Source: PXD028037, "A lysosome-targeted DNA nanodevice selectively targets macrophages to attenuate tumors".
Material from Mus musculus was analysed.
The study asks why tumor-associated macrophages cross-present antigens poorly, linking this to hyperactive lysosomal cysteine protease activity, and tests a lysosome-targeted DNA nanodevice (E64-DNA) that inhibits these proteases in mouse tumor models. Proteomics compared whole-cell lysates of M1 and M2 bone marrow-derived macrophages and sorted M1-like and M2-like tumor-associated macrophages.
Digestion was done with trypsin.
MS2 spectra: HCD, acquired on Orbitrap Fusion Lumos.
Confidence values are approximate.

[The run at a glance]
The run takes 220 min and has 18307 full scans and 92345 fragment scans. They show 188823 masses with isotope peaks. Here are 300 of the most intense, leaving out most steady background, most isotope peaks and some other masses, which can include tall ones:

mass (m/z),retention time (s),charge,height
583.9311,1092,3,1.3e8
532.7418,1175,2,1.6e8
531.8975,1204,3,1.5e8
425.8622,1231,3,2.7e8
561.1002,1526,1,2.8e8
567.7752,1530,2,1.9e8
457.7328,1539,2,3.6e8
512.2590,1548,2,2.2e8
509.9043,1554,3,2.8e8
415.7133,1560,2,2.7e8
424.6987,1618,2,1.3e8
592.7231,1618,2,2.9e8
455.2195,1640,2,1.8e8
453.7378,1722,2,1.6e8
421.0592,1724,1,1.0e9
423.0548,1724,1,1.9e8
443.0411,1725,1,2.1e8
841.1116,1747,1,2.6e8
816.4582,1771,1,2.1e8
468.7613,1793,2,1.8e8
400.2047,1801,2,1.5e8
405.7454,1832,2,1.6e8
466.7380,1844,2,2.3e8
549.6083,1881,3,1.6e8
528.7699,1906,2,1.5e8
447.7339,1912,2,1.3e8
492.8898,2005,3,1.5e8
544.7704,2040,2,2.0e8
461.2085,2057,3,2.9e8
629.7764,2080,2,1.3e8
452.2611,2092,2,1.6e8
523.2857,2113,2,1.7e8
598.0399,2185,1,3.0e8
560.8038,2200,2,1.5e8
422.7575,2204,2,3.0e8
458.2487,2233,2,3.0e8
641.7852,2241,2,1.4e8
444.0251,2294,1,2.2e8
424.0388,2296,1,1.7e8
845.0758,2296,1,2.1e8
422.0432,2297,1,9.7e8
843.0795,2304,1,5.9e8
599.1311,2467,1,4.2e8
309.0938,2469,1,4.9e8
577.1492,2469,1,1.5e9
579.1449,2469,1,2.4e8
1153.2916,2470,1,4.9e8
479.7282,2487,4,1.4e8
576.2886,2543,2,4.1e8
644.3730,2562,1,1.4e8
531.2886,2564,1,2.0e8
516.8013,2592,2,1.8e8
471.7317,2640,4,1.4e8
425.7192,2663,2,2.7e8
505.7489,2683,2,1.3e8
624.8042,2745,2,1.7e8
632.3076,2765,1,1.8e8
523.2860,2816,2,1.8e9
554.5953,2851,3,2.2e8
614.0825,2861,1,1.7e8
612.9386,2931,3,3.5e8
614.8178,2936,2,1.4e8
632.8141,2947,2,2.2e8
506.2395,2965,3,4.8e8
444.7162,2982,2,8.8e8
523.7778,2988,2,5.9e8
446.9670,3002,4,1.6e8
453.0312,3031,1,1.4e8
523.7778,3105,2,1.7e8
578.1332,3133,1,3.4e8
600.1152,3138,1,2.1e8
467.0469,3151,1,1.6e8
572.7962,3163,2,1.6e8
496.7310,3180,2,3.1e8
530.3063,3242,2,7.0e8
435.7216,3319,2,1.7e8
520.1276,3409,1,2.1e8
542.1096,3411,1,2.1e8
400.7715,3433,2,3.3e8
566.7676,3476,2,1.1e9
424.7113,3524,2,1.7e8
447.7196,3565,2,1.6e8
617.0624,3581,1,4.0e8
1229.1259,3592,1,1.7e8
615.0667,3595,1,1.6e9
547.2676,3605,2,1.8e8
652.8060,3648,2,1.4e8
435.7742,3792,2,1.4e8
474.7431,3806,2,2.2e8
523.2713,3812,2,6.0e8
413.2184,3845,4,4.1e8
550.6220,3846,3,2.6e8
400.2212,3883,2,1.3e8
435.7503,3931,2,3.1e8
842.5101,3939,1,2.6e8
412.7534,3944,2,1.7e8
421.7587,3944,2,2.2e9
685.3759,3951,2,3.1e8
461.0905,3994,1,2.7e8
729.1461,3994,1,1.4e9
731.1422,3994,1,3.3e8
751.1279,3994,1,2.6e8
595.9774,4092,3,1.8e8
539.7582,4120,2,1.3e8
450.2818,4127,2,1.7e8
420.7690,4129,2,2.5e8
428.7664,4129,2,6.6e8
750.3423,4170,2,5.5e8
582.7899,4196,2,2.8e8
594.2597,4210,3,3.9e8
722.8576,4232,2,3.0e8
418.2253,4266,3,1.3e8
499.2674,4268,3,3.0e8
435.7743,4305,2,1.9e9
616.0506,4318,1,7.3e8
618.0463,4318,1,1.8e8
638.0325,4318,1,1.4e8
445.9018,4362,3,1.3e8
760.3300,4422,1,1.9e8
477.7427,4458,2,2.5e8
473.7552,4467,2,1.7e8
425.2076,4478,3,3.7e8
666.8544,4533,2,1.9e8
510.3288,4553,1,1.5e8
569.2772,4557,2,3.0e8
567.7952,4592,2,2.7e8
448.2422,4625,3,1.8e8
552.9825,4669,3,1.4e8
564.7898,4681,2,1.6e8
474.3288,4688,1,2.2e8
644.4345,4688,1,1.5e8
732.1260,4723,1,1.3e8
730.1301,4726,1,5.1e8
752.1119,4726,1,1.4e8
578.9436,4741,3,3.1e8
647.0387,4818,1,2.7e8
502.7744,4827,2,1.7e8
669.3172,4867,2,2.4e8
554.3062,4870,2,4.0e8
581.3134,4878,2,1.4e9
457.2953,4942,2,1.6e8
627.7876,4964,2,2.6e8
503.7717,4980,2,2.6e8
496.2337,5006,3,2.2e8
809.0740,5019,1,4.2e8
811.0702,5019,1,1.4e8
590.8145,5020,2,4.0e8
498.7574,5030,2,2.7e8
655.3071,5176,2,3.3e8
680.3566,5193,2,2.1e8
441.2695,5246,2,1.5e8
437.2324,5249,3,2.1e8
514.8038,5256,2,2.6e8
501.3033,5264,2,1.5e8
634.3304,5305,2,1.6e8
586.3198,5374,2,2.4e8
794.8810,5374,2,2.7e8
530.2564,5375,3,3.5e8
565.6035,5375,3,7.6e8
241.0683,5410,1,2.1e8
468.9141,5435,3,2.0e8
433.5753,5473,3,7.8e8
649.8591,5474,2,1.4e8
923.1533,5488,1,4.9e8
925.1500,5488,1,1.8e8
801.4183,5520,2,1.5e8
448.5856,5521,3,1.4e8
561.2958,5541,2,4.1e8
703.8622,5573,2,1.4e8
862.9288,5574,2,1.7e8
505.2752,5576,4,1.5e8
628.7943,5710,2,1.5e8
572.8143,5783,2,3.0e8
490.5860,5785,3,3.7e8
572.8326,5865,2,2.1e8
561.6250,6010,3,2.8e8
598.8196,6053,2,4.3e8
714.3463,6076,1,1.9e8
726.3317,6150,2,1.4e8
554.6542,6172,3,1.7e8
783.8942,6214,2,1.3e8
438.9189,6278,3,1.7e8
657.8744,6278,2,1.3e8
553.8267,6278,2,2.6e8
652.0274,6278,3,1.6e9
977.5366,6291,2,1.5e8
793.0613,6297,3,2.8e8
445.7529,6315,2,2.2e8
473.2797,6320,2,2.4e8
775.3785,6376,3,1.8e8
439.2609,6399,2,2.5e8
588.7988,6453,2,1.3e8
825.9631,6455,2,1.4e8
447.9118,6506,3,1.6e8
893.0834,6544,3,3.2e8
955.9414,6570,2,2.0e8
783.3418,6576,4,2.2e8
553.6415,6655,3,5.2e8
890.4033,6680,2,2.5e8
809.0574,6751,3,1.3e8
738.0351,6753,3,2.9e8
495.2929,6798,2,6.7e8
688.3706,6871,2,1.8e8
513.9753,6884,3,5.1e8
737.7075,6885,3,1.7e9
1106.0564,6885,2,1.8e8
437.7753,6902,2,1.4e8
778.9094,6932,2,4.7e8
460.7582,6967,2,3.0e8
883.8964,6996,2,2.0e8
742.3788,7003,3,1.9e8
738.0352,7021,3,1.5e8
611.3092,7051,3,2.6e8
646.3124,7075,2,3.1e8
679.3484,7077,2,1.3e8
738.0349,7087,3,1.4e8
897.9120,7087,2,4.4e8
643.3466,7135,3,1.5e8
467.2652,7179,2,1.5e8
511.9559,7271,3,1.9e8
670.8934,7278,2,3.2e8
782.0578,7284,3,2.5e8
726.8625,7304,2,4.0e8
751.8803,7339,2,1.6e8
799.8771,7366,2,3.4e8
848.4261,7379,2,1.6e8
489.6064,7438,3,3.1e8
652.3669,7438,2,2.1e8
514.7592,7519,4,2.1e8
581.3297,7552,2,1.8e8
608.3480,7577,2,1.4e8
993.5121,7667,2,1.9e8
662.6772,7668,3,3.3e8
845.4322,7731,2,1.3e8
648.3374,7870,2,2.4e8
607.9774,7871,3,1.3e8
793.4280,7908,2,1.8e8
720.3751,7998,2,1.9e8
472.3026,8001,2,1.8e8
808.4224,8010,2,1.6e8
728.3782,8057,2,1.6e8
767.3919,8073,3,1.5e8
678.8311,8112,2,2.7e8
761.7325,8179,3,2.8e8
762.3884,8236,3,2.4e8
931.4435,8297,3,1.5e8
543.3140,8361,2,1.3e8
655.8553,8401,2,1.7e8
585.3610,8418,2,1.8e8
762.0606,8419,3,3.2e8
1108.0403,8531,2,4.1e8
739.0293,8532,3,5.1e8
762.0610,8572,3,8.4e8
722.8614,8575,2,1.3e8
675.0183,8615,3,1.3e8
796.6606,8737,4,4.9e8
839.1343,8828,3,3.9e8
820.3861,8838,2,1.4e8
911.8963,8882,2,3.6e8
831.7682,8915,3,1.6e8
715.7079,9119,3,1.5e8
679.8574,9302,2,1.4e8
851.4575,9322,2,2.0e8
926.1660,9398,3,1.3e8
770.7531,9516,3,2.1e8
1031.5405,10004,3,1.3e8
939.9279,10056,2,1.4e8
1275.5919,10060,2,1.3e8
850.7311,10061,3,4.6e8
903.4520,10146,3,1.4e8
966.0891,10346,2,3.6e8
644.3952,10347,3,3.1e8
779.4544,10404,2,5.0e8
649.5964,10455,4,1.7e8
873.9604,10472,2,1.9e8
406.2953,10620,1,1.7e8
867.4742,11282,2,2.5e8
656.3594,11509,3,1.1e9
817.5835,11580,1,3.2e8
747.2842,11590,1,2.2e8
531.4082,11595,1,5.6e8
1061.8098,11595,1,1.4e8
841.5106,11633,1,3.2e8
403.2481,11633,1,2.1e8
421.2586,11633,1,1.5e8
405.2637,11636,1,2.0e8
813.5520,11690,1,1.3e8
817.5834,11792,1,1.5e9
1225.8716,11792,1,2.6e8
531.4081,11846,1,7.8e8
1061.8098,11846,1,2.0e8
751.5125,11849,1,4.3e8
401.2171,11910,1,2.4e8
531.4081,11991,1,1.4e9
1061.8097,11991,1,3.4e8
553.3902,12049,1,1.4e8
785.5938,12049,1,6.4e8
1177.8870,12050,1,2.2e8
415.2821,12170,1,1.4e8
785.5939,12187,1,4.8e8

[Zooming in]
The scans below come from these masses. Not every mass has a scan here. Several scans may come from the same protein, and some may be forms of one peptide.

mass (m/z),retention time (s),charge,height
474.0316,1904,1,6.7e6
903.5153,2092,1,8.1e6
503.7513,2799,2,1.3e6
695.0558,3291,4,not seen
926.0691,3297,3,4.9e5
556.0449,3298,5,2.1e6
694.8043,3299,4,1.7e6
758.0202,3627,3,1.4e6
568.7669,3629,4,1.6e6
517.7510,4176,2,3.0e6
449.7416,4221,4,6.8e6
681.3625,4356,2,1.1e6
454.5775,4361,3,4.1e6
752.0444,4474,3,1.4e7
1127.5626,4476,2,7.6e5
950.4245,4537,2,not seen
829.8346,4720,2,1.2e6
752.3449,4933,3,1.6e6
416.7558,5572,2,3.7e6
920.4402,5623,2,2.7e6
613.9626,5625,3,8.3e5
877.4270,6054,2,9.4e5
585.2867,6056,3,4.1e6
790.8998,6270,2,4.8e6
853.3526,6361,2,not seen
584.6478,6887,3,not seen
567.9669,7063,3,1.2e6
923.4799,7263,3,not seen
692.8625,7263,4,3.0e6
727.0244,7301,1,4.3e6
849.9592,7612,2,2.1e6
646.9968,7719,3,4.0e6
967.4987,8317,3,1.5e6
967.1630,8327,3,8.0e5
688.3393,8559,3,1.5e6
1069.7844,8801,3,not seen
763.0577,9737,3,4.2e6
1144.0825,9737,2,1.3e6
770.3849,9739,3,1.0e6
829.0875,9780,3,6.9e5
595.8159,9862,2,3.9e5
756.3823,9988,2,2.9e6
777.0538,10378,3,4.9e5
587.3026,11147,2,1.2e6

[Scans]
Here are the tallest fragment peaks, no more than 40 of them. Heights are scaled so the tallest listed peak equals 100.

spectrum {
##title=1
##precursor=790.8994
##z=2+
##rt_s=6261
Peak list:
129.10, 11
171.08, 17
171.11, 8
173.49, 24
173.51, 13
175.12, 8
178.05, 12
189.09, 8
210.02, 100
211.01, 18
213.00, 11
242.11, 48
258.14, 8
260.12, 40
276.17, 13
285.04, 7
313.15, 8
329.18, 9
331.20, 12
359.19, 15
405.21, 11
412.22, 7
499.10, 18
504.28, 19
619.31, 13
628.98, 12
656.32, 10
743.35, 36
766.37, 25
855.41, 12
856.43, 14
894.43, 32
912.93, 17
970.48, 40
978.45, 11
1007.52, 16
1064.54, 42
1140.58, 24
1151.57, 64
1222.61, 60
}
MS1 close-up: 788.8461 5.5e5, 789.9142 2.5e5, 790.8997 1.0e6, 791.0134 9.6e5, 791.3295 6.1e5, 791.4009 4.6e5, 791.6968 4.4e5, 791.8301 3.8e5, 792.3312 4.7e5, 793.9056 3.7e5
Peptide matches:
- TSAVASGLQFDVETR [0.99]
Source protein: WD repeat and FYVE domain-containing protein 2 (Wdfy2, Q8BUB4)
Explained peaks:
y1	175.12
y2	276.17
y3	405.21
y4	504.28
y5	619.31
y6	766.37
y7	894.43
y8	1007.52
y9	1064.54
y10	1151.57
y11	1222.61
b2	189.09
b3	260.12
b4	359.19
b2-H2O	171.08
b3-H2O	242.11
b5-H2O	412.22
a4	331.20
AV internal	171.11
SAV internal	258.14
SAVA internal	329.18

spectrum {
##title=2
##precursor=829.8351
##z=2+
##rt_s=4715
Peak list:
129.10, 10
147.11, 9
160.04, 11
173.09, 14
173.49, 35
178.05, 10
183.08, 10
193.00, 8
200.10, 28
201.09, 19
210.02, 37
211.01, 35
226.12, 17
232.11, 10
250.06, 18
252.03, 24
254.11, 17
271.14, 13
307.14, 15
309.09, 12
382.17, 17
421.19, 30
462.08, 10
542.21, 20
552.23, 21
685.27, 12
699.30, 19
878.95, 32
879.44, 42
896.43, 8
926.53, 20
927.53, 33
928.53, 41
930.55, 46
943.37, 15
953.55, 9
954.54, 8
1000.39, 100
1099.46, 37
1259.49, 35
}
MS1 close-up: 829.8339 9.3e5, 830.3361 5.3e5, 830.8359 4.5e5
Peptide matches:
- EAAQC[+57.0215]VGDEFMNC[+57.0215]K [0.99]
Source protein: Sorting nexin-8 (Snx8, Q8CFD4)
Explained peaks:
y1	147.11
y2	307.14
y3	421.19
y4	552.23
y5	699.30
y7	943.37
y8	1000.39
y9	1099.46
y10	1259.49
b2	201.09
y1-H2O	129.10
y11-H2O++	685.27
b2-H2O	183.08
b3-H2O	254.11
b4-H2O	382.17
b5-H2O	542.21
a2	173.09
AQ internal	200.10
AAQ internal	271.14

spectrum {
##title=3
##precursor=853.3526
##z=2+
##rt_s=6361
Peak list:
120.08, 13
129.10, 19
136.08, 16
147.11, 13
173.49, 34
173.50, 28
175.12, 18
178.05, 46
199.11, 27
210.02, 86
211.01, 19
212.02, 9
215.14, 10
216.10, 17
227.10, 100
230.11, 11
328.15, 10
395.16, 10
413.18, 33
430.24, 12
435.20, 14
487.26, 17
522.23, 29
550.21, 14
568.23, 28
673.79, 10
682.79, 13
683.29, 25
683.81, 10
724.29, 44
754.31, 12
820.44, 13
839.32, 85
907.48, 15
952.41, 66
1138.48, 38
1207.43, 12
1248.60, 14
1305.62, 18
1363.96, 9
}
Peptide matches:
- [-17.0265]-QETPEWLDSDSC[+57.0215]QK [0.99]
Source protein: WD repeat and FYVE domain-containing protein 2 (Wdfy2, Q8BUB4)
Explained peaks:
y1	147.11
y3	435.20
y4	522.23
y6	724.29
y7	839.32
y8	952.41
y9	1138.48
y11++	682.79
b5	568.23
b6	754.31
y1-H2O	129.10
y11-H2O++	673.79
b5-H2O	550.21
ETP internal	328.15
PEW internal	413.18

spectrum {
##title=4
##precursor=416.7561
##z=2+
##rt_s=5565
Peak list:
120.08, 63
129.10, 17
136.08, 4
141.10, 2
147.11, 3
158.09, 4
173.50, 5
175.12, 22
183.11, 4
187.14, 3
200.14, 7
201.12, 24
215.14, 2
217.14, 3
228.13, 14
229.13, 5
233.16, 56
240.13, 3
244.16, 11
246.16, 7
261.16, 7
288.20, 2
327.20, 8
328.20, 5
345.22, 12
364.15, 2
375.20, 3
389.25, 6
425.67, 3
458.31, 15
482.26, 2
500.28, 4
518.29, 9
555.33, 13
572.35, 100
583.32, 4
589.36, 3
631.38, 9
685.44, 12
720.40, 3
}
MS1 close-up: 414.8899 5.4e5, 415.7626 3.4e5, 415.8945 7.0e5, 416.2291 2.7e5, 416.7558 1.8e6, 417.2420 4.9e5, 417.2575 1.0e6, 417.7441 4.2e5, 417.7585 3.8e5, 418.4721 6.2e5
Peptide matches:
- FINLVAR [0.99]
Source protein: Sorting nexin-8 (Snx8, Q8CFD4)
Explained peaks:
y1	175.12
y2	246.16
y3	345.22
y4	458.31
y5	572.35
y6	685.44
b2	261.16
b3	375.20
y1-NH3	158.09
y2-NH3	229.13
y3-NH3	328.20
y5-NH3	555.33
a2	233.16
IN-CO internal	200.14
IN internal	228.13
NLV internal	327.20
imm F	120.08

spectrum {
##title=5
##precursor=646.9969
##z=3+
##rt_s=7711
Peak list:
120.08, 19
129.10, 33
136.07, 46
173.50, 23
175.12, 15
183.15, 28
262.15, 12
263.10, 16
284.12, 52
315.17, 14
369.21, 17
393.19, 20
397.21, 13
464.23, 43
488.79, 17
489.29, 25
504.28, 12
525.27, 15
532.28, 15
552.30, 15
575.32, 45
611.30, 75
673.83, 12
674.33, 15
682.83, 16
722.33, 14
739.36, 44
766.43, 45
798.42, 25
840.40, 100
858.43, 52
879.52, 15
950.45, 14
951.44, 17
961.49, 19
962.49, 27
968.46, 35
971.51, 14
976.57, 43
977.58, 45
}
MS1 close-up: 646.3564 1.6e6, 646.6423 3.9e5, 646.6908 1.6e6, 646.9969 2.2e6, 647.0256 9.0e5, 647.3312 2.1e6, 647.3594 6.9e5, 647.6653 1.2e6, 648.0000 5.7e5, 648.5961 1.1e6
Peptide matches:
- AKDFLPADIQTQFAMSR [0.99]
Source protein: Sorting nexin-8 (Snx8, Q8CFD4)
Explained peaks:
y1	175.12
y2	262.15
y3	393.19
y4	464.23
y5	611.30
y6	739.36
y7	840.40
y8	968.46
y12++	682.83
b3	315.17
b5	575.32
b8	858.43
b9	971.51
y6-NH3	722.33
y8-H2O	950.45
y8-NH3	951.44
y9-H2O++	532.28
y12-H2O++	673.83
y12-NH3++	674.33
DF internal	263.10
PAD internal	284.12
LPAD internal	397.21
KDFL internal	504.28
PADIQ internal	525.27
imm F	120.08
Likely co-fragmented peptide: KHSQFIGYPITLYLEK (3+, m/z 646.36): y4 552.30, y6 766.43, b7 798.42, y7 879.52, b8 961.49, y8 976.57

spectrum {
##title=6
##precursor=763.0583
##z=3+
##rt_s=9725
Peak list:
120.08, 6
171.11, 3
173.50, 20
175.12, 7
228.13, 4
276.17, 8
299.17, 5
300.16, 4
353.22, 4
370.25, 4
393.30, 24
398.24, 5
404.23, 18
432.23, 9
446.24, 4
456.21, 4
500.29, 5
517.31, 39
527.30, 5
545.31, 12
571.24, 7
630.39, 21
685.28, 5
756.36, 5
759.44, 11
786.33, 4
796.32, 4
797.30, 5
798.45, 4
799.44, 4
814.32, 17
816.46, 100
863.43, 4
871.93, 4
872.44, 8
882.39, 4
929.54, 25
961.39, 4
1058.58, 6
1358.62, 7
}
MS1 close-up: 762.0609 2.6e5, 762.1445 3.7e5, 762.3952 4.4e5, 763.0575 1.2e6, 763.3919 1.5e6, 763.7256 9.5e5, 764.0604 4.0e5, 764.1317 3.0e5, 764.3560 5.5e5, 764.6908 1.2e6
Peptide matches:
- VGIGAFPTEQDNEIGELLQTR [0.99]
Source protein: Adenylosuccinate synthetase isozyme 2 (Adss2, P46664)
Explained peaks:
y1	175.12
y2	276.17
y3	404.23
y4	517.31
y5	630.39
y6	759.44
y7	816.46
y8	929.54
y9	1058.58
y15++	871.93
b5	398.24
b6	545.31
b13	1358.62
y4-NH3	500.29
y7-H2O	798.45
y7-NH3	799.44
y15-NH3++	863.43
b6-H2O	527.30
a5	370.25
GI internal	171.11
GIG internal	228.13
GIGA internal	299.17
EIG internal	300.16
PTEQ internal	456.21
PTEQD internal	571.24
PTEQDN internal	685.28
imm F	120.08

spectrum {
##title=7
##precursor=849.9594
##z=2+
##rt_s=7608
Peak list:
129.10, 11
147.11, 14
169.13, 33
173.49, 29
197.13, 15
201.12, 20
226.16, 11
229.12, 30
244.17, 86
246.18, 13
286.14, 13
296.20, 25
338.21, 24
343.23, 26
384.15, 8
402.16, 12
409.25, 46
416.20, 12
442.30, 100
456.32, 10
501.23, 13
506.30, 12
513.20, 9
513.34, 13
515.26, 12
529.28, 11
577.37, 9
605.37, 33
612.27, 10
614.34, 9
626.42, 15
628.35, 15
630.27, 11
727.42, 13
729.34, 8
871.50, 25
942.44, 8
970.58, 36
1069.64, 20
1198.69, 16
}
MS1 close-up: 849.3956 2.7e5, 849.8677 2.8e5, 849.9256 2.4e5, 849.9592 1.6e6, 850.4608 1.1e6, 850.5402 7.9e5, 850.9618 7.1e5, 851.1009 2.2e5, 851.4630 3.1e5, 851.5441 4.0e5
Peptide matches:
- VEGSQEVVNMAVIVPK [0.99]
Source protein: WD repeat and FYVE domain-containing protein 2 (Wdfy2, Q8BUB4)
Explained peaks:
y1	147.11
y2	244.17
y3	343.23
y4	456.32
y6	626.42
y8	871.50
y9	970.58
y10	1069.64
y11	1198.69
b2	229.12
b3	286.14
b5	501.23
b6	630.27
b7	729.34
y1-H2O	129.10
y2-H2O	226.16
b6-H2O	612.27
a2	201.12
VP-CO internal	169.13
VP internal	197.13
EGSQ internal	402.16
VNMA internal	416.20

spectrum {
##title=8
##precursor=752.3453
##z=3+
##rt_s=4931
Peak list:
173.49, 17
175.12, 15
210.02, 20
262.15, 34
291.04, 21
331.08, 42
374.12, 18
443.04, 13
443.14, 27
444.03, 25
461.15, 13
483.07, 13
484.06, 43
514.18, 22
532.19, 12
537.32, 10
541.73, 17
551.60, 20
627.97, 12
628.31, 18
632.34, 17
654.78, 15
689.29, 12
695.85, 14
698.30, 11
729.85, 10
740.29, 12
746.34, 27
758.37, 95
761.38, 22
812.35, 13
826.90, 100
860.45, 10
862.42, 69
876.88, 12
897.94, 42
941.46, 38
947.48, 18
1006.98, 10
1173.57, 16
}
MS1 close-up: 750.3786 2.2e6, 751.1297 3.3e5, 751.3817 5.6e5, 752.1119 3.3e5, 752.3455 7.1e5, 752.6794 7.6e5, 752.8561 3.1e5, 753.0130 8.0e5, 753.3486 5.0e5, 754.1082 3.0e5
Peptide matches:
- [-17.0265]-QMMSAAHGREPESVEQLESR [0.99]
Source protein: Sorting nexin-8 (Snx8, Q8CFD4)
Explained peaks:
y1	175.12
y2	262.15
y5	632.34
y6	761.38
y7	860.45
y8	947.48
y10	1173.57
y13++	758.37
y14++	826.90
y15++	862.42
y16++	897.94
y17++	941.46
y17+++	627.97
y18++	1006.98
b3	374.12
b4	461.15
b5	532.19
b7	740.29
b10++	541.73
b12++	654.78
b13++	698.30
b15++	812.35
b4-H2O	443.14
b5-H2O	514.18
b13-H2O++	689.29
parent-H2O+++	746.34
y17+++ isotope	628.31

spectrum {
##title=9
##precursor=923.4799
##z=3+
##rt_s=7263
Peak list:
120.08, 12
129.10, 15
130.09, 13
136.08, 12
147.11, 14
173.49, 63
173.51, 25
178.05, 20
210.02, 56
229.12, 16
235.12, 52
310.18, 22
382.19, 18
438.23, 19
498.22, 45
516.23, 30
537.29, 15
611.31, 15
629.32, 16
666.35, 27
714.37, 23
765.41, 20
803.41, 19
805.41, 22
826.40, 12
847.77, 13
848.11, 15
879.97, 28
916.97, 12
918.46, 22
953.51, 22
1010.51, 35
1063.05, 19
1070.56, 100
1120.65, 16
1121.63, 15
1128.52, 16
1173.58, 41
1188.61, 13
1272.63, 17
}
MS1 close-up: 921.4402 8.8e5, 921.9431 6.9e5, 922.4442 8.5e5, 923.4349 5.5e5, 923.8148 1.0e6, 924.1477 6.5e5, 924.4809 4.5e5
Peptide matches:
- LDGETIPHFPANQEVLNKVEVQYK [0.90]
Source protein: Adenylosuccinate synthetase isozyme 2 (Adss2, P46664)
Explained peaks:
y1	147.11
y2	310.18
y3	438.23
y5	666.35
y6	765.41
y15++	879.97
y16++	953.51
y18++	1070.56
b2	229.12
b5	516.23
b6	629.32
y1-H2O	129.10
y1-NH3	130.09
b5-H2O	498.22
b6-H2O	611.31
PH internal	235.12
PHF internal	382.19
imm F	120.08
imm Y	136.08

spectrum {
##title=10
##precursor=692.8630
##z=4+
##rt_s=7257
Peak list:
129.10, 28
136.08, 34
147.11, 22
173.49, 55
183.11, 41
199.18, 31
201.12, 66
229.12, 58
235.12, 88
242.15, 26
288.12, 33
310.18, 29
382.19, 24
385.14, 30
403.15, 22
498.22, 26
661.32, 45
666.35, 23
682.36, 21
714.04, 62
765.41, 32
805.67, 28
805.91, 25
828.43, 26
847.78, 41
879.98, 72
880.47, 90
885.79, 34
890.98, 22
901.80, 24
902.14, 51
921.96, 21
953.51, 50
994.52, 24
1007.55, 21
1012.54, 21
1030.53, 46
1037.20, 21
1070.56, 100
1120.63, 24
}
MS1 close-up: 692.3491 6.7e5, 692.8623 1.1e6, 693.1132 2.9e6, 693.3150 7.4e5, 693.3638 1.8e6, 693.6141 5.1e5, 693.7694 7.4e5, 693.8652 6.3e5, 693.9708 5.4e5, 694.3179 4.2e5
Same neutral mass as scan 9, at another charge and at about the same time. Shared peaks include scan 9's b2, y1, y2, y5, y6, y15++, y16++ and y18++.
Peptide matches:
- LDGETIPHFPANQEVLNKVEVQYK [0.99]
Source protein: Adenylosuccinate synthetase isozyme 2 (Adss2, P46664)
Explained peaks:
y1	147.11
y2	310.18
y5	666.35
y6	765.41
y8	1007.55
y9	1120.63
y15++	879.98
y16++	953.51
y18++	1070.56
y18+++	714.04
y21+++	828.43
y23+++	885.79
b2	229.12
y1-H2O	129.10
b5-H2O	498.22
a2	201.12
PH internal	235.12
GET internal	288.12
PHF internal	382.19
DGET internal	403.15
imm Y	136.08
y15++ isotope	880.47

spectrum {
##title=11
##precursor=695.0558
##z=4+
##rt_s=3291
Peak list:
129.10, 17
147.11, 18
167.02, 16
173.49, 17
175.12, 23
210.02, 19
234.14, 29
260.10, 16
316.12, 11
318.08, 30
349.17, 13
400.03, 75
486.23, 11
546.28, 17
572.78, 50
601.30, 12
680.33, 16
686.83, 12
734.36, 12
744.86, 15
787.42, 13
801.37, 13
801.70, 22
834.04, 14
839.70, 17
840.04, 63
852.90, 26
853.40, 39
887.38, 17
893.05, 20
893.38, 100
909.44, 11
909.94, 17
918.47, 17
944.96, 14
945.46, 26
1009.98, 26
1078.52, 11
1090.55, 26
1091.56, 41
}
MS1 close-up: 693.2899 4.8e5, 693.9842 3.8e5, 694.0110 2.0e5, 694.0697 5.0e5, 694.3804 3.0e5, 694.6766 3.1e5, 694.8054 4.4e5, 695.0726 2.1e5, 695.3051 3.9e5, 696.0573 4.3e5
Peptide matches:
- VC[+57.0215]DSC[+57.0215]HEAITDEERAPTATFHDSK isolated at M+1 [0.99]
Source protein: WD repeat and FYVE domain-containing protein 2 (Wdfy2, Q8BUB4)
Explained peaks:
y1	147.11
y2	234.14
y3	349.17
y4	486.23
y6	734.36
y12++	680.33
y13++	744.86
y15++	852.90
y16++	909.44
y17++	944.96
y21+++	801.37
y22+++	839.70
y23+++	893.05
b2	260.10
b15++	887.38
y1-H2O	129.10
y21+++ isotope	801.70
y22+++ isotope	840.04
y15++ isotope	853.40
y23+++ isotope	893.38
y16++ isotope	909.94
y17++ isotope	945.46

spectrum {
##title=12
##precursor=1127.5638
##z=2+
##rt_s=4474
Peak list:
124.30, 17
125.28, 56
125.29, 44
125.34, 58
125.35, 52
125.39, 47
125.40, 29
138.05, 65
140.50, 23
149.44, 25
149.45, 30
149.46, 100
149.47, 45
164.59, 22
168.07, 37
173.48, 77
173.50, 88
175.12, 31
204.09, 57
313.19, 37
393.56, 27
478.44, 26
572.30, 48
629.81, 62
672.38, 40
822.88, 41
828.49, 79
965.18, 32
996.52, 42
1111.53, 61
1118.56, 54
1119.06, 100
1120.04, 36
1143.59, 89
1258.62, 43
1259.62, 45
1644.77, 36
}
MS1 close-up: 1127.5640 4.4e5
Peptide matches:
- IQALQQQADDAEDRAQGLQR [0.90]
Source protein: Tropomyosin alpha-4 chain (Tpm4, Q6IRU2)
Explained peaks:
y1	175.12
y6	672.38
y7	828.49
y10	1143.59
y10++	572.30
y11	1258.62
y11++	629.81
b3	313.19
b9	996.52
b10	1111.53
parent-H2O++	1118.56
parent-NH3++	1119.06
y11 isotope	1259.62

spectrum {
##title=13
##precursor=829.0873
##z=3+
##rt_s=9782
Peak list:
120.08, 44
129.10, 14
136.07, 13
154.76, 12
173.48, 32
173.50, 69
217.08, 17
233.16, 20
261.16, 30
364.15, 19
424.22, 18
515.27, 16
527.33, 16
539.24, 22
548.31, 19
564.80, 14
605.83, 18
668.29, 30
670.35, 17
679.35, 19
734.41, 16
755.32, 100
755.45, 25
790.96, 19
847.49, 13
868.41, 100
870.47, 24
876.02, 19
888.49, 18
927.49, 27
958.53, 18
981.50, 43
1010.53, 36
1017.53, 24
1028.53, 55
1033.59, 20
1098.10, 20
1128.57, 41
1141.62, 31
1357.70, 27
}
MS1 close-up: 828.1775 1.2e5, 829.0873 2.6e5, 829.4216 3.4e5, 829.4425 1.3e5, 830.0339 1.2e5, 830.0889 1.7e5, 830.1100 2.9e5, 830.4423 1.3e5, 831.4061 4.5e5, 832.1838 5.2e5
Peptide matches:
- RLSIGLDN[+0.9840]GTISEFILSEDYNK [0.99]
Source protein: WD repeat and FYVE domain-containing protein 2 (Wdfy2, Q8BUB4)
Explained peaks:
y2	261.16
y3	424.22
y4	539.24
y5	668.29
y6	755.32
y7	868.41
y8	981.50
y9	1128.57
b5	527.33
b7	755.45
b8	870.47
b9	927.49
b10	1028.53
b11	1141.62
b13	1357.70
b13++	679.35
y1-H2O	129.10
b10-H2O	1010.53
b12-H2O++	605.83
b13-H2O++	670.35
SE internal	217.08
SEF internal	364.15
imm F	120.08
imm Y	136.07

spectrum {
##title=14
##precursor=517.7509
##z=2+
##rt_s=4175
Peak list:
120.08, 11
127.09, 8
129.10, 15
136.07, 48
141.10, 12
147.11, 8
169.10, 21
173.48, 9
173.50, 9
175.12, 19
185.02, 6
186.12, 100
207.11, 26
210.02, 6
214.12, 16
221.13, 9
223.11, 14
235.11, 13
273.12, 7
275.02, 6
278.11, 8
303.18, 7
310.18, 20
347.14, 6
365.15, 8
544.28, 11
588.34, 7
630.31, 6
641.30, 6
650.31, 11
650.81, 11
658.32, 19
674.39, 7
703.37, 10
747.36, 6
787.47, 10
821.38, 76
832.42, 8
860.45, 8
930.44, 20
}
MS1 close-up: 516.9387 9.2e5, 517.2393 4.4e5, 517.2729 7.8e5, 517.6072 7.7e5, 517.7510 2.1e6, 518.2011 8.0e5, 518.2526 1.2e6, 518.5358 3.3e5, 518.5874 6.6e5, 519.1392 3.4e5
Peptide matches:
- NVYNSFYK [0.99]
Source protein: Sorting nexin-8 (Snx8, Q8CFD4)
Explained peaks:
y1	147.11
y2	310.18
y4	544.28
y5	658.32
y6	821.38
b2	214.12
y1-H2O	129.10
y5-NH3	641.30
a2	186.12
SF-CO internal	207.11
SF internal	235.11
YN internal	278.11
YNS-H2O internal	347.14
YNS internal	365.15
imm F	120.08
imm Y	136.07

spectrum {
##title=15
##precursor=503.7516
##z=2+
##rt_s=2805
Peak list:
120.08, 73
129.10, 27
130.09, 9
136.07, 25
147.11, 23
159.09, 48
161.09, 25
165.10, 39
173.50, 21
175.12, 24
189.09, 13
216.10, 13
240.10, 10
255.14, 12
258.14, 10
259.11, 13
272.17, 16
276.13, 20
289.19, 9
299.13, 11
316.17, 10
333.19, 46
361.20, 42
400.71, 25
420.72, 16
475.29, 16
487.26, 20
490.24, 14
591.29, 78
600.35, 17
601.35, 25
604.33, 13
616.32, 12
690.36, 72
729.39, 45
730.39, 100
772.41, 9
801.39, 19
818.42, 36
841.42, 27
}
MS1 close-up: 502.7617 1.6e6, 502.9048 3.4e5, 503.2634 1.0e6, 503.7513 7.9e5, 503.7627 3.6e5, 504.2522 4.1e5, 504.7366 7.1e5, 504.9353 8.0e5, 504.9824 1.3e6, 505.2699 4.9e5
Peptide matches:
- TSQVTEWR [0.99]
Source protein: Sorting nexin-8 (Snx8, Q8CFD4)
Explained peaks:
y1	175.12
y2	361.20
y3	490.24
y4	591.29
y5	690.36
y6	818.42
b2	189.09
y6-NH3	801.39
y6-H2O++	400.71
b3-H2O	299.13
a2	161.09
imm W	159.09

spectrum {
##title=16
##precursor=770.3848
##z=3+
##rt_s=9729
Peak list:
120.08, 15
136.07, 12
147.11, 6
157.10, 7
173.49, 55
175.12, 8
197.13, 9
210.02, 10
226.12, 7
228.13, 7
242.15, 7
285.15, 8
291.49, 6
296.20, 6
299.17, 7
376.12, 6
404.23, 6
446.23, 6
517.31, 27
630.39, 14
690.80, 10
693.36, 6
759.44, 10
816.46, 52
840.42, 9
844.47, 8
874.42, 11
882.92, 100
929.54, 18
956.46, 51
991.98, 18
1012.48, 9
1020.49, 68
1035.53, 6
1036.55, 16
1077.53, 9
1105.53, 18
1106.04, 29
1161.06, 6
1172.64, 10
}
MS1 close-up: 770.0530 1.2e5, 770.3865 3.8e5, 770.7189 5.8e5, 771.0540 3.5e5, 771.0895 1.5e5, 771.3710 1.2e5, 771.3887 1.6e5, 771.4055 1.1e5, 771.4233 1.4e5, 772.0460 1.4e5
Relative to scan 6, this peptide measures about 21.98 Da heavier. The peaks in common include that scan's y1, y3, y4, y5, y6, y7 and y8. Moved by the same mass, divided by the ion's charge: that scan's y15++ to 882.92.
Peptide matches:
- VGIGAFPTEQDNEIGELLQTR with a sodium ion in place of a proton (+21.982 Da) (unlocalised) [0.90]
Source protein: Adenylosuccinate synthetase isozyme 2 (Adss2, P46664)
Explained peaks:
y1	175.12
y3	404.23
y4	517.31
y5	630.39
y6	759.44
y7	816.46
y8	929.54
y10	1172.64
y15++	882.92
y16++	956.46
y17++	991.98
y18++	1020.49
y20++	1105.53
b2	157.10
y15-NH3++	874.42
GIG internal	228.13
LQ internal	242.15
GIGA internal	299.17
imm F	120.08
y20++ isotope	1106.04

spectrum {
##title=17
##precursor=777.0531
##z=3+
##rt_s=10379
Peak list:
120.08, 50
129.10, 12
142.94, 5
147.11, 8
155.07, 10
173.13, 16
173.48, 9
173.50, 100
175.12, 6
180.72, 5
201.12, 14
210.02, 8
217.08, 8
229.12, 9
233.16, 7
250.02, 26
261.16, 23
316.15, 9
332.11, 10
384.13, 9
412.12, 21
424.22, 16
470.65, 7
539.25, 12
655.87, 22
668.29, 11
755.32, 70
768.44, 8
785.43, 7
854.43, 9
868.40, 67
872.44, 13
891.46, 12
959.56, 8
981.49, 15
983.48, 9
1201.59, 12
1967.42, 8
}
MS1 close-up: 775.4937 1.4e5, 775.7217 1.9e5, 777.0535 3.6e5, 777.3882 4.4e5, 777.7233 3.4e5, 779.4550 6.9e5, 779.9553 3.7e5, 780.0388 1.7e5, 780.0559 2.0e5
Against scan 13, the neutral mass is about 156.10 Da lighter. The peaks in common include scan 13's y2, y3, y4, y5, y6, y7 and y8. Moved by the same mass: that scan's b10 to 872.44 (b9 here), b13 to 1201.59 (b12 here).
Peptide matches:
- LSIGLDN[+0.9840]GTISEFILSEDYNK [0.90]
Source protein: WD repeat and FYVE domain-containing protein 2 (Wdfy2, Q8BUB4)
Explained peaks:
y1	147.11
y2	261.16
y3	424.22
y4	539.25
y5	668.29
y6	755.32
y7	868.40
y8	981.49
b2	201.12
b9	872.44
b12	1201.59
y1-H2O	129.10
b9-H2O	854.43
a2	173.13
SE internal	217.08
LD internal	229.12
imm F	120.08

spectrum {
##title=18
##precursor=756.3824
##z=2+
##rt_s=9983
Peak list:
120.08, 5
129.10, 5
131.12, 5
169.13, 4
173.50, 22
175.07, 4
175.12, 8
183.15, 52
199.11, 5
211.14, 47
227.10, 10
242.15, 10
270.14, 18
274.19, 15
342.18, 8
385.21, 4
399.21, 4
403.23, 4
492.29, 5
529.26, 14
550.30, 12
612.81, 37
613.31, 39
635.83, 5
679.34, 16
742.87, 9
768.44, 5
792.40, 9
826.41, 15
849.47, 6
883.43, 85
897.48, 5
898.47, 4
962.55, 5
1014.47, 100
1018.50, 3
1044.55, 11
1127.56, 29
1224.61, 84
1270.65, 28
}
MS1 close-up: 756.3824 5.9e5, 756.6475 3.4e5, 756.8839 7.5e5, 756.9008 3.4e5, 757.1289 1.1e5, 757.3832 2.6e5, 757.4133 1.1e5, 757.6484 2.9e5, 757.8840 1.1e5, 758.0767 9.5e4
Peptide matches:
- SSIPLMGFEFEVR [0.99]
Source protein: WD repeat and FYVE domain-containing protein 2 (Wdfy2, Q8BUB4)
Explained peaks:
y1	175.12
y2	274.19
y3	403.23
y4	550.30
y5	679.34
y6	826.41
y7	883.43
y8	1014.47
y9	1127.56
y10	1224.61
y10++	612.81
b2	175.07
b4	385.21
b3-H2O	270.14
IP-CO internal	183.15
IP internal	211.14
PLM internal	342.18
PLMG internal	399.21
imm F	120.08
y10++ isotope	613.31

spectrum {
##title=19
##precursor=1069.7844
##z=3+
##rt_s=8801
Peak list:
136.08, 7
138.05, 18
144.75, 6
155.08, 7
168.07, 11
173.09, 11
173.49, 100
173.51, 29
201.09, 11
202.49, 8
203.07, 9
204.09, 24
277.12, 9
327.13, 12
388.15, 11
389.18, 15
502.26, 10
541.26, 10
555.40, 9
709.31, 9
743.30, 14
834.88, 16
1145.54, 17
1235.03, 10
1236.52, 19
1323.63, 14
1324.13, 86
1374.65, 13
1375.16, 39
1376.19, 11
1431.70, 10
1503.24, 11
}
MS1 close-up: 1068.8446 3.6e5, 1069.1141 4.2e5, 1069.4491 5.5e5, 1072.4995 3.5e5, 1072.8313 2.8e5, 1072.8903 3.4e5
Peptide matches:
- DSGQYWPSIYHAMPSPC[+57.0215]SC[+57.0215]MSFNPETR isolated at M+2 [0.60]
Source protein: WD repeat and FYVE domain-containing protein 2 (Wdfy2, Q8BUB4), if the peptide is right
Explained peaks:
y4	502.26
y12++	743.30
y21++	1235.03
b2	203.07
b4	388.15
imm Y	136.08

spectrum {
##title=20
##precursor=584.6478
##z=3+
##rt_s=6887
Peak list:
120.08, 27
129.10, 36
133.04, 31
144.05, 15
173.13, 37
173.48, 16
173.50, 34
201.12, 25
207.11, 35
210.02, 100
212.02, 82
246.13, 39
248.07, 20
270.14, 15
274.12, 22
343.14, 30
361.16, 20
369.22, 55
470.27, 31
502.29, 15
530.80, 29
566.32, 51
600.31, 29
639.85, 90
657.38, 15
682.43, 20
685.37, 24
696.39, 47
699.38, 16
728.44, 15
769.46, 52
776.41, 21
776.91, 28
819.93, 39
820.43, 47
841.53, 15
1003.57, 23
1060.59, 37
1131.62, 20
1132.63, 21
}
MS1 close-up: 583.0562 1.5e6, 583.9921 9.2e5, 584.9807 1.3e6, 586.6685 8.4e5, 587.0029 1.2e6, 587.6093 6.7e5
Peptide matches:
- LSC[+57.0215]LFAGPHSVLTPPR [0.99]
Source protein: Sorting nexin-8 (Snx8, Q8CFD4)
Explained peaks:
y3	369.22
y4	470.27
y6	682.43
y7	769.46
y9	1003.57
y9++	502.29
y10	1060.59
y10++	530.80
y11	1131.62
y11++	566.32
y12++	639.85
y13++	696.39
y14++	776.41
y15++	819.93
b2	201.12
b3	361.16
b3-H2O	343.14
a2	173.13
C[+57.0215]L-CO internal	246.13
SC[+57.0215] internal	248.07
C[+57.0215]L internal	274.12
imm F	120.08
imm C(cam)	133.04
y14++ isotope	776.91
y15++ isotope	820.43
y11 isotope	1132.63

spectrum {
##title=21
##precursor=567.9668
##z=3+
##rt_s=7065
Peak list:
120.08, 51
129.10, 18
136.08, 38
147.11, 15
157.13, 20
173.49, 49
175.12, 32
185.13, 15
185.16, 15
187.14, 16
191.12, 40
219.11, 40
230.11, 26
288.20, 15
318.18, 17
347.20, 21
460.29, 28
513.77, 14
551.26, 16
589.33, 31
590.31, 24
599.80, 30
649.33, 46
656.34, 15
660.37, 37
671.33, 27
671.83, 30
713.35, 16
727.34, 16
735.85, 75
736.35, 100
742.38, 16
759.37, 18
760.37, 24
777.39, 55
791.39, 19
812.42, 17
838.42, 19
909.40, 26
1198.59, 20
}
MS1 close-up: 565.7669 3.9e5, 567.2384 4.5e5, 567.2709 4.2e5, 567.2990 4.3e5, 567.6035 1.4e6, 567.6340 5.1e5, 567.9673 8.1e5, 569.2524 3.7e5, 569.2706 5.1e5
Peptide matches:
- IVEQENVIQTMELR [0.90]
Source protein: Sorting nexin-8 (Snx8, Q8CFD4)
Explained peaks:
y1	175.12
y2	288.20
y5	649.33
y6	777.39
b6	713.35
b7	812.42
y6-NH3	760.37
a2	185.16

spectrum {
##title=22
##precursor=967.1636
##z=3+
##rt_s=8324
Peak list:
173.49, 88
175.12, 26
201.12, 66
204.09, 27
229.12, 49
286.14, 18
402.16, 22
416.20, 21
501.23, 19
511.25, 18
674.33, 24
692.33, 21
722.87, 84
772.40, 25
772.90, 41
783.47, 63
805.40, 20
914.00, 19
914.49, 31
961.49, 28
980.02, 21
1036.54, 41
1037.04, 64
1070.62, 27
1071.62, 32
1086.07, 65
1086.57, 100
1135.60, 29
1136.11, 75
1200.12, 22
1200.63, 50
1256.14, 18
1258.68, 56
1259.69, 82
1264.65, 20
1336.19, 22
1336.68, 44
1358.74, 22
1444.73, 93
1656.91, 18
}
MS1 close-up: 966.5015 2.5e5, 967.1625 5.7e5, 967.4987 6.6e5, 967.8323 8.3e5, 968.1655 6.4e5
Against scan 7, this peptide measures about 1200.56 Da heavier. Recurring here: scan 7's b2, b3 and b5. Shifted by that mass: that scan's y2 to 1444.73 (y13 here).
Peptide matches:
- VEGSQEVVNMAVIVPKEEGVISVSEDR [0.99]
Source protein: WD repeat and FYVE domain-containing protein 2 (Wdfy2, Q8BUB4)
Explained peaks:
y1	175.12
y6	692.33
y7	805.40
y9	961.49
y13	1444.73
y13++	722.87
y14++	772.40
y17++	914.00
y19++	1036.54
y20++	1086.07
y21++	1135.60
y22++	1200.12
y25++	1336.19
b2	229.12
b3	286.14
b5	501.23
y3-NH3	402.16
a2	201.12
VNMA internal	416.20
y14++ isotope	772.90
y17++ isotope	914.49
y19++ isotope	1037.04
y20++ isotope	1086.57
y21++ isotope	1136.11
y22++ isotope	1200.63
y25++ isotope	1336.68

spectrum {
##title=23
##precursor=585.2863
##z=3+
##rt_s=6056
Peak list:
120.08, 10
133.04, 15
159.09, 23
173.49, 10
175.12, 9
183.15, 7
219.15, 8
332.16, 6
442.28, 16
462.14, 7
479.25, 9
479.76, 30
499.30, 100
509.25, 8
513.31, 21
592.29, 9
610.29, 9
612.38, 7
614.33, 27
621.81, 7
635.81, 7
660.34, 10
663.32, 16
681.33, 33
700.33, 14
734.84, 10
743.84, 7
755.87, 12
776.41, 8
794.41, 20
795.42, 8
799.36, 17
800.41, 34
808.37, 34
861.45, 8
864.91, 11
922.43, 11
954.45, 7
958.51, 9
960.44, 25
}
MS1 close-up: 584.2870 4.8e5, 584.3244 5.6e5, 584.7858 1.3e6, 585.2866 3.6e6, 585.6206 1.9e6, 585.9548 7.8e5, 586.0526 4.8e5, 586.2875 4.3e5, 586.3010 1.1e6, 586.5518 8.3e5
Peptide matches:
- GHTGGVTALC[+57.0215]WDPVQR [0.99]
Source protein: WD repeat and FYVE domain-containing protein 2 (Wdfy2, Q8BUB4)
Explained peaks:
y1	175.12
y4	499.30
y5	614.33
y6	800.41
y7	960.44
b6	509.25
b7	610.29
b8	681.33
b10	954.45
b7-H2O	592.29
b8-H2O	663.32
b8-H2O++	332.16
b9-H2O	776.41
C[+57.0215]WD internal	462.14
imm C(cam)	133.04
imm W	159.09

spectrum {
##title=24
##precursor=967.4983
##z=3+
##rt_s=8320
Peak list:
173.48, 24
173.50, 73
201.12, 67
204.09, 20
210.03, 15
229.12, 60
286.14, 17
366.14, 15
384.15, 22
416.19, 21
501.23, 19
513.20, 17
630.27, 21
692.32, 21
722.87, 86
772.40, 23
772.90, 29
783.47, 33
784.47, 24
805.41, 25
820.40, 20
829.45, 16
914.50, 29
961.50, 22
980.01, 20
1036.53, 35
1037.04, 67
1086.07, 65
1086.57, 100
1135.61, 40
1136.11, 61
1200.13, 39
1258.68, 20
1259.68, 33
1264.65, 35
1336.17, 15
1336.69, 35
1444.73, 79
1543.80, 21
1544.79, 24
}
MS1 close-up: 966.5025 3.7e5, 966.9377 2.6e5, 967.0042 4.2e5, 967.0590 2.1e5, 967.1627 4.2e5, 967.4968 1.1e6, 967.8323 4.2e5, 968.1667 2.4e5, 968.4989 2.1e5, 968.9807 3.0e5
Peptide matches:
- VEGSQEVVNMAVIVPKEEGVISVSEDR isolated at M+1 [0.90]
Source protein: WD repeat and FYVE domain-containing protein 2 (Wdfy2, Q8BUB4)
Explained peaks:
y6	692.32
y7	805.41
y9	961.50
y13	1444.73
y13++	722.87
y14	1543.80
y14++	772.40
y19++	1036.53
y20++	1086.07
y21++	1135.61
y22++	1200.13
y25++	1336.17
b2	229.12
b3	286.14
b5	501.23
b6	630.27
a2	201.12
VNMA internal	416.19
y14++ isotope	772.90
y19++ isotope	1037.04
y20++ isotope	1086.57
y21++ isotope	1136.11
y14 isotope	1544.79

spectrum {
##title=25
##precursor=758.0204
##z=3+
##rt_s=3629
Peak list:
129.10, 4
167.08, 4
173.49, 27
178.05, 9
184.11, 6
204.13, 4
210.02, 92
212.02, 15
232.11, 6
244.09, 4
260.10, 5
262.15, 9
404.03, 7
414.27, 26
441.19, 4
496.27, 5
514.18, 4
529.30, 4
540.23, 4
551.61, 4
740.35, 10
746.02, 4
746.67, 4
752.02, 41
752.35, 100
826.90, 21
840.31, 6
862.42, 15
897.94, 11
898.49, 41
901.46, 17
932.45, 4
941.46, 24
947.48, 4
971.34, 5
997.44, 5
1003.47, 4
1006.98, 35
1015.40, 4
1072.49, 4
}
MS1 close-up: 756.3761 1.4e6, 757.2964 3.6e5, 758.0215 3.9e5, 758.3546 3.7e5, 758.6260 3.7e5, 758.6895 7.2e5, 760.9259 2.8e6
Compared with scan 8, this peptide measures about 17.03 Da heavier. Recurring here: that scan's y2, y8, y14++, y15++, y16++, y17++ and y18++.
Peptide matches:
- QMMSAAHGREPESVEQLESR [0.90]
Source protein: Sorting nexin-8 (Snx8, Q8CFD4)
Explained peaks:
y2	262.15
y8	947.48
y14++	826.90
y15++	862.42
y16++	897.94
y17++	941.46
y18++	1006.98
y19++	1072.49
b2	260.10
y17-H2O++	932.45
b18-NH3++	997.44
a2	232.11
parent-H2O+++	752.02
parent-NH3+++	752.35

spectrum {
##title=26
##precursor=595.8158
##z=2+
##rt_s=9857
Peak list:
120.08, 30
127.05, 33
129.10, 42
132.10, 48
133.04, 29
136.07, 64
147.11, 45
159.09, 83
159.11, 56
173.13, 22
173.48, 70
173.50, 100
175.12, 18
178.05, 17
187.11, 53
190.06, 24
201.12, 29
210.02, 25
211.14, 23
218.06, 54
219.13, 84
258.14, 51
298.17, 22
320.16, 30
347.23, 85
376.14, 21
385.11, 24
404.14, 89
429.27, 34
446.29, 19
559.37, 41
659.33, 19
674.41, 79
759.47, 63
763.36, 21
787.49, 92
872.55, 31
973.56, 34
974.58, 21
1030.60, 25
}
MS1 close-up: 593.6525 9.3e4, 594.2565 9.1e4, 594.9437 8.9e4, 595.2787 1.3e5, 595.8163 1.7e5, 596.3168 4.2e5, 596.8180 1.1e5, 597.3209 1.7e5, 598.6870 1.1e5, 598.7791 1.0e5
Peptide matches:
- C[+57.0215]GWLDLVSLK [0.99]
Source protein: Adenylosuccinate synthetase isozyme 2 (Adss2, P46664)
Explained peaks:
y1	147.11
y3	347.23
y4	446.29
y6	674.41
y7	787.49
y8	973.56
y9	1030.60
b2	218.06
b3	404.14
y1-H2O	129.10
y4-NH3	429.27
a1	133.04
a2	190.06
a3	376.14
VS-CO internal	159.11
SL-CO internal	173.13
VS internal	187.11
SL internal	201.12
imm W	159.09

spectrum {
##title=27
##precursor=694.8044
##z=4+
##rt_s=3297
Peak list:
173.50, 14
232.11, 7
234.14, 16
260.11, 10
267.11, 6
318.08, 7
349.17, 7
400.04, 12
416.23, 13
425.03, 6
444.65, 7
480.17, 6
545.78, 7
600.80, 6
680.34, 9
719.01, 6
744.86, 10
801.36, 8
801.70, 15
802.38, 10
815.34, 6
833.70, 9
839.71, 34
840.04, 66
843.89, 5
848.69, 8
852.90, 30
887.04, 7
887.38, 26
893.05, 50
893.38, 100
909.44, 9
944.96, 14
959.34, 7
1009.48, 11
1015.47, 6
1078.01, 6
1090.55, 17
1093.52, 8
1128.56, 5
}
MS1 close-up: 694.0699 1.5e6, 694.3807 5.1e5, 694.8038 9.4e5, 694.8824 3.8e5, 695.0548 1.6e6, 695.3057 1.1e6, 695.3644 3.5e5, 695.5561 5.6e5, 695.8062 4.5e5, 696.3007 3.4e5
Peptide matches:
- VC[+57.0215]DSC[+57.0215]HEAITDEERAPTATFHDSK [0.99]
Source protein: WD repeat and FYVE domain-containing protein 2 (Wdfy2, Q8BUB4)
Explained peaks:
y2	234.14
y3	349.17
y12++	680.34
y13++	744.86
y14++	802.38
y15++	852.90
y16++	909.44
y17++	944.96
y18++	1009.48
y19++	1078.01
y19+++	719.01
y21+++	801.36
y22+++	839.71
y23+++	893.05
b2	260.11
b7++	444.65
b8	959.34
b8++	480.17
y15-H2O++	843.89
a2	232.11
y21+++ isotope	801.70
y22+++ isotope	840.04
y23+++ isotope	893.38

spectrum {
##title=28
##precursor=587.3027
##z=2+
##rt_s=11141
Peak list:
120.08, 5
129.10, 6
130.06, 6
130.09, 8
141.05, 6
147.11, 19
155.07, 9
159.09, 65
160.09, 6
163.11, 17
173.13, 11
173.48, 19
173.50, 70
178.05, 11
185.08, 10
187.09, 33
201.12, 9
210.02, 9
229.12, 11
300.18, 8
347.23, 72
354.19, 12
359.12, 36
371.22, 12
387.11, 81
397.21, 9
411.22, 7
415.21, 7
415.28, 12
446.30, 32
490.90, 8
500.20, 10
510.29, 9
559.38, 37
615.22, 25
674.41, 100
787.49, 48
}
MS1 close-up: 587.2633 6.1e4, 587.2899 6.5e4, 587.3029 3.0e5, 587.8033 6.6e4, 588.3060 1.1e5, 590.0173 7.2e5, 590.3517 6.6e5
Against scan 26, this peptide measures about 17.03 Da lighter. Shared peaks include scan 26's y1, y3, y4, y6 and y7. Shifted by that mass: scan 26's b3 to 387.11.
Peptide matches:
- C[+39.9949]GWLDLVSLK [0.70]
Source protein: Adenylosuccinate synthetase isozyme 2 (Adss2, P46664), if the peptide is right
Explained peaks:
y1	147.11
y3	347.23
y4	446.30
y5	559.38
y6	674.41
y7	787.49
b3	387.11
b4	500.20
b5	615.22
y1-H2O	129.10
y1-NH3	130.09
a3	359.12
SL-CO internal	173.13
SL internal	201.12
LD internal	229.12
imm W	159.09

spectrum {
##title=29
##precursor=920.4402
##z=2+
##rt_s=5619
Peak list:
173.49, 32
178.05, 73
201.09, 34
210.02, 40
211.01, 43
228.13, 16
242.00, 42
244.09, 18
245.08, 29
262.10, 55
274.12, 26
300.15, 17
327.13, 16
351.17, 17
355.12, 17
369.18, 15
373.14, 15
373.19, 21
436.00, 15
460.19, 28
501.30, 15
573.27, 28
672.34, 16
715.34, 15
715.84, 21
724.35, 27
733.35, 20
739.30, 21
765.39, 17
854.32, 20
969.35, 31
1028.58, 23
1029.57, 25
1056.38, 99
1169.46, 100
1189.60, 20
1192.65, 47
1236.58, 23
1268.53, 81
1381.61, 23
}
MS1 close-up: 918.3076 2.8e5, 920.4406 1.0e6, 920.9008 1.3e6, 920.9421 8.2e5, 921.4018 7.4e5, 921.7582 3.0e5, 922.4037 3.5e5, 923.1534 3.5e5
Peptide matches:
- EENVGLHQTLDQTLNE [0.85]
Source protein: Tropomyosin alpha-4 chain (Tpm4, Q6IRU2)
Explained peaks:
y2	262.10
b3	373.14
b11	1236.58
b13++	733.35
y2-H2O	244.09
y2-NH3	245.08
b3-H2O	355.12
b13-H2O++	724.35

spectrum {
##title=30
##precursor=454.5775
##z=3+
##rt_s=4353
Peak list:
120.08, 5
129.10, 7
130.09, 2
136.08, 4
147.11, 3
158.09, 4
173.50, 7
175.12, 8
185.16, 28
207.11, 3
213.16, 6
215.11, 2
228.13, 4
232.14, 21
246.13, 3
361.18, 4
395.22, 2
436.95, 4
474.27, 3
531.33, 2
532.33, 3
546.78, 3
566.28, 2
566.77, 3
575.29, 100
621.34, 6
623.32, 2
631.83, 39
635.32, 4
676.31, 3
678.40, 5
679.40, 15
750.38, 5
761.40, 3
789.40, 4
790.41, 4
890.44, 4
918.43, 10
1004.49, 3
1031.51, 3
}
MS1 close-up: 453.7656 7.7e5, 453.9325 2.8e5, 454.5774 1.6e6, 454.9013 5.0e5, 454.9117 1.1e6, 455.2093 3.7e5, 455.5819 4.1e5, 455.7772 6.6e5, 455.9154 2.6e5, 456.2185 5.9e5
Peptide matches:
- VLGADREFIEGR [0.99]
Source protein: Sorting nexin-8 (Snx8, Q8CFD4)
Explained peaks:
y1	175.12
y2	232.14
y3	361.18
y4	474.27
y5	621.34
y6	750.38
y9++	546.78
y10++	575.29
y11++	631.83
b2	213.16
y1-NH3	158.09
y2-NH3	215.11
y8-NH3	1004.49
y10-H2O++	566.28
y10-NH3++	566.77
a2	185.16
imm F	120.08

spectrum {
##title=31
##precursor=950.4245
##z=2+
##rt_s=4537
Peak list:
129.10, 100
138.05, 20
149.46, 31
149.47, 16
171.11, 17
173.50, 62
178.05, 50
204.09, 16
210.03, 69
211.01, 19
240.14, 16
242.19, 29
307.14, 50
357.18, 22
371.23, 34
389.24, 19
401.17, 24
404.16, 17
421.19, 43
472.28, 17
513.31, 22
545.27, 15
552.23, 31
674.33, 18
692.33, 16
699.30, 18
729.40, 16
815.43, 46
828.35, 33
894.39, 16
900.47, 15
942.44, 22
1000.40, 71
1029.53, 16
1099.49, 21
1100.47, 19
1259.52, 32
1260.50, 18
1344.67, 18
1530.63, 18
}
Compared with scan 2, the neutral mass is about 241.18 Da heavier. Shared peaks include scan 2's y2, y3, y4, y5 and y8.
Peptide matches:
- LKEAAQC[+57.0215]VGDEFMNC[+57.0215]K [0.99]
Source protein: Sorting nexin-8 (Snx8, Q8CFD4)
Explained peaks:
y2	307.14
y3	421.19
y4	552.23
y5	699.30
y6	828.35
y8	1000.40
b2	242.19
b3	371.23
b5	513.31
b8	900.47
y1-H2O	129.10
y3-NH3	404.16
VGDE internal	401.17

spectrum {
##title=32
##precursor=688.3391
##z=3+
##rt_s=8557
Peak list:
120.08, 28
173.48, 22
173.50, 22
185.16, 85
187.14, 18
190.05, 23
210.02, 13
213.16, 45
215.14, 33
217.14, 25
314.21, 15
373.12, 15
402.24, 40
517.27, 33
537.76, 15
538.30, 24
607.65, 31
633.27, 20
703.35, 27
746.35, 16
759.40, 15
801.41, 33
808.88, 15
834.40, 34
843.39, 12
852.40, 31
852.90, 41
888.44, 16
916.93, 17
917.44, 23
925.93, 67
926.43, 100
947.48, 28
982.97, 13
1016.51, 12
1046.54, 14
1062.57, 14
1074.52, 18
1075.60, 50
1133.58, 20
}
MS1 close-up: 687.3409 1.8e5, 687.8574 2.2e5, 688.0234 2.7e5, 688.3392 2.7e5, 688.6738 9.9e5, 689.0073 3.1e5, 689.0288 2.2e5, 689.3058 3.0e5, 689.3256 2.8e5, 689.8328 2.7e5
Peptide matches:
- VLFSGSSDHSVIMWDIGGR [0.99]
Source protein: WD repeat and FYVE domain-containing protein 2 (Wdfy2, Q8BUB4)
Explained peaks:
y4	402.24
y5	517.27
y6	703.35
y7	834.40
y8	947.48
y9	1046.54
y10	1133.58
y15++	808.88
y16++	852.40
y17++	925.93
b2	213.16
y16-H2O++	843.39
y17-H2O++	916.93
a2	185.16
imm F	120.08
y16++ isotope	852.90
y17-H2O++ isotope	917.44
y17++ isotope	926.43

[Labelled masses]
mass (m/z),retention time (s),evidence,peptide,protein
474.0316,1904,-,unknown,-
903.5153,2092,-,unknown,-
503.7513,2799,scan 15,TSQVTEWR,Snx8
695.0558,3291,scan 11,VC[+57.0215]DSC[+57.0215]HEAITDEERAPTATFHDSK isolated at M+1,Wdfy2
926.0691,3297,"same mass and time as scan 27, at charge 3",VC[+57.0215]DSC[+57.0215]HEAITDEERAPTATFHDSK,Wdfy2
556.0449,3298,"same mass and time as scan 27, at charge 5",VC[+57.0215]DSC[+57.0215]HEAITDEERAPTATFHDSK,Wdfy2
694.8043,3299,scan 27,VC[+57.0215]DSC[+57.0215]HEAITDEERAPTATFHDSK,Wdfy2
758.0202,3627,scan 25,QMMSAAHGREPESVEQLESR,Snx8
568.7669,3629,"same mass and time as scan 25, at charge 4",QMMSAAHGREPESVEQLESR,Snx8
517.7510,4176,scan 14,NVYNSFYK,Snx8
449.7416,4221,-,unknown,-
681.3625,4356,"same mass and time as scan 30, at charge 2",VLGADREFIEGR,Snx8
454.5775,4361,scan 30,VLGADREFIEGR,Snx8
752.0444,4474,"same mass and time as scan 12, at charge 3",IQALQQQADDAEDRAQGLQR,Tpm4
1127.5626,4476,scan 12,IQALQQQADDAEDRAQGLQR,Tpm4
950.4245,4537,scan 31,LKEAAQC[+57.0215]VGDEFMNC[+57.0215]K,Snx8
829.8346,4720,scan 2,EAAQC[+57.0215]VGDEFMNC[+57.0215]K,Snx8
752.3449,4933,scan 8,[-17.0265]-QMMSAAHGREPESVEQLESR,Snx8
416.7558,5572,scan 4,FINLVAR,Snx8
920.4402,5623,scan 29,EENVGLHQTLDQTLNE,Tpm4
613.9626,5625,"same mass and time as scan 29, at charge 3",EENVGLHQTLDQTLNE,Tpm4
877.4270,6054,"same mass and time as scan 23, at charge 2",GHTGGVTALC[+57.0215]WDPVQR,Wdfy2
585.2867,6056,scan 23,GHTGGVTALC[+57.0215]WDPVQR,Wdfy2
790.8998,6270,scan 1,TSAVASGLQFDVETR,Wdfy2
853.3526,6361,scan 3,[-17.0265]-QETPEWLDSDSC[+57.0215]QK,Wdfy2
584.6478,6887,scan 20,LSC[+57.0215]LFAGPHSVLTPPR,Snx8
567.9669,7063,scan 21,IVEQENVIQTMELR,Snx8
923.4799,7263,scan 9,LDGETIPHFPANQEVLNKVEVQYK,Adss2
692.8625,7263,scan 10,LDGETIPHFPANQEVLNKVEVQYK,Adss2
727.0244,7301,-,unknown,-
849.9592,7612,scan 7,VEGSQEVVNMAVIVPK,Wdfy2
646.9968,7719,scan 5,AKDFLPADIQTQFAMSR,Snx8
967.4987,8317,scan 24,VEGSQEVVNMAVIVPKEEGVISVSEDR isolated at M+1,Wdfy2
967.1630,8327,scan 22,VEGSQEVVNMAVIVPKEEGVISVSEDR,Wdfy2
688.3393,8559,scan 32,VLFSGSSDHSVIMWDIGGR,Wdfy2
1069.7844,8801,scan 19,DSGQYWPSIYHAMPSPC[+57.0215]SC[+57.0215]MSFNPETR isolated at M+2 (uncertain),"Wdfy2, if the peptide is right"
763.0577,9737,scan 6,VGIGAFPTEQDNEIGELLQTR,Adss2
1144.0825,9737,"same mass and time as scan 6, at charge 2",VGIGAFPTEQDNEIGELLQTR,Adss2
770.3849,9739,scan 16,VGIGAFPTEQDNEIGELLQTR with a sodium ion in place of a proton (+21.982 Da); the site is not settled,Adss2
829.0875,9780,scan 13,RLSIGLDN[+0.9840]GTISEFILSEDYNK,Wdfy2
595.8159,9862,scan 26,C[+57.0215]GWLDLVSLK,Adss2
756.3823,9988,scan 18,SSIPLMGFEFEVR,Wdfy2
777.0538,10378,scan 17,LSIGLDN[+0.9840]GTISEFILSEDYNK,Wdfy2
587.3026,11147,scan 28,C[+39.9949]GWLDLVSLK (uncertain),"Adss2, if the peptide is right"

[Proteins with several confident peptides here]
- Scans 1, 3, 7, 11, 13, 17, 18, 22, 23, 24, 27 and 32: 10 peptides of WD repeat and FYVE domain-containing protein 2 (Wdfy2, Q8BUB4). These scans cover residues 20-46, 82-103, 154-168, 197-231, 276-289 and 330-366 of its 400 residues. Scan 19 may belong here too.
- Scans 2, 4, 5, 8, 14, 15, 20, 21, 25, 30 and 31: 10 peptides of Sorting nexin-8 (Snx8, Q8CFD4). These scans cover residues 35-42, 132-143, 150-156, 181-196, 201-217, 222-229, 350-383 and 434-449 of its 459 residues.
- Scans 6, 9, 10, 16 and 26: 3 peptides of Adenylosuccinate synthetase isozyme 2 (Adss2, P46664). These scans cover residues 304-324, 338-347 and 380-403 of its 456 residues. Scan 28 may belong here too.
- Scans 12 and 29: 2 peptides of Tropomyosin alpha-4 chain (Tpm4, Q6IRU2). These scans cover residues 14-33 and 229-244 of its 248 residues.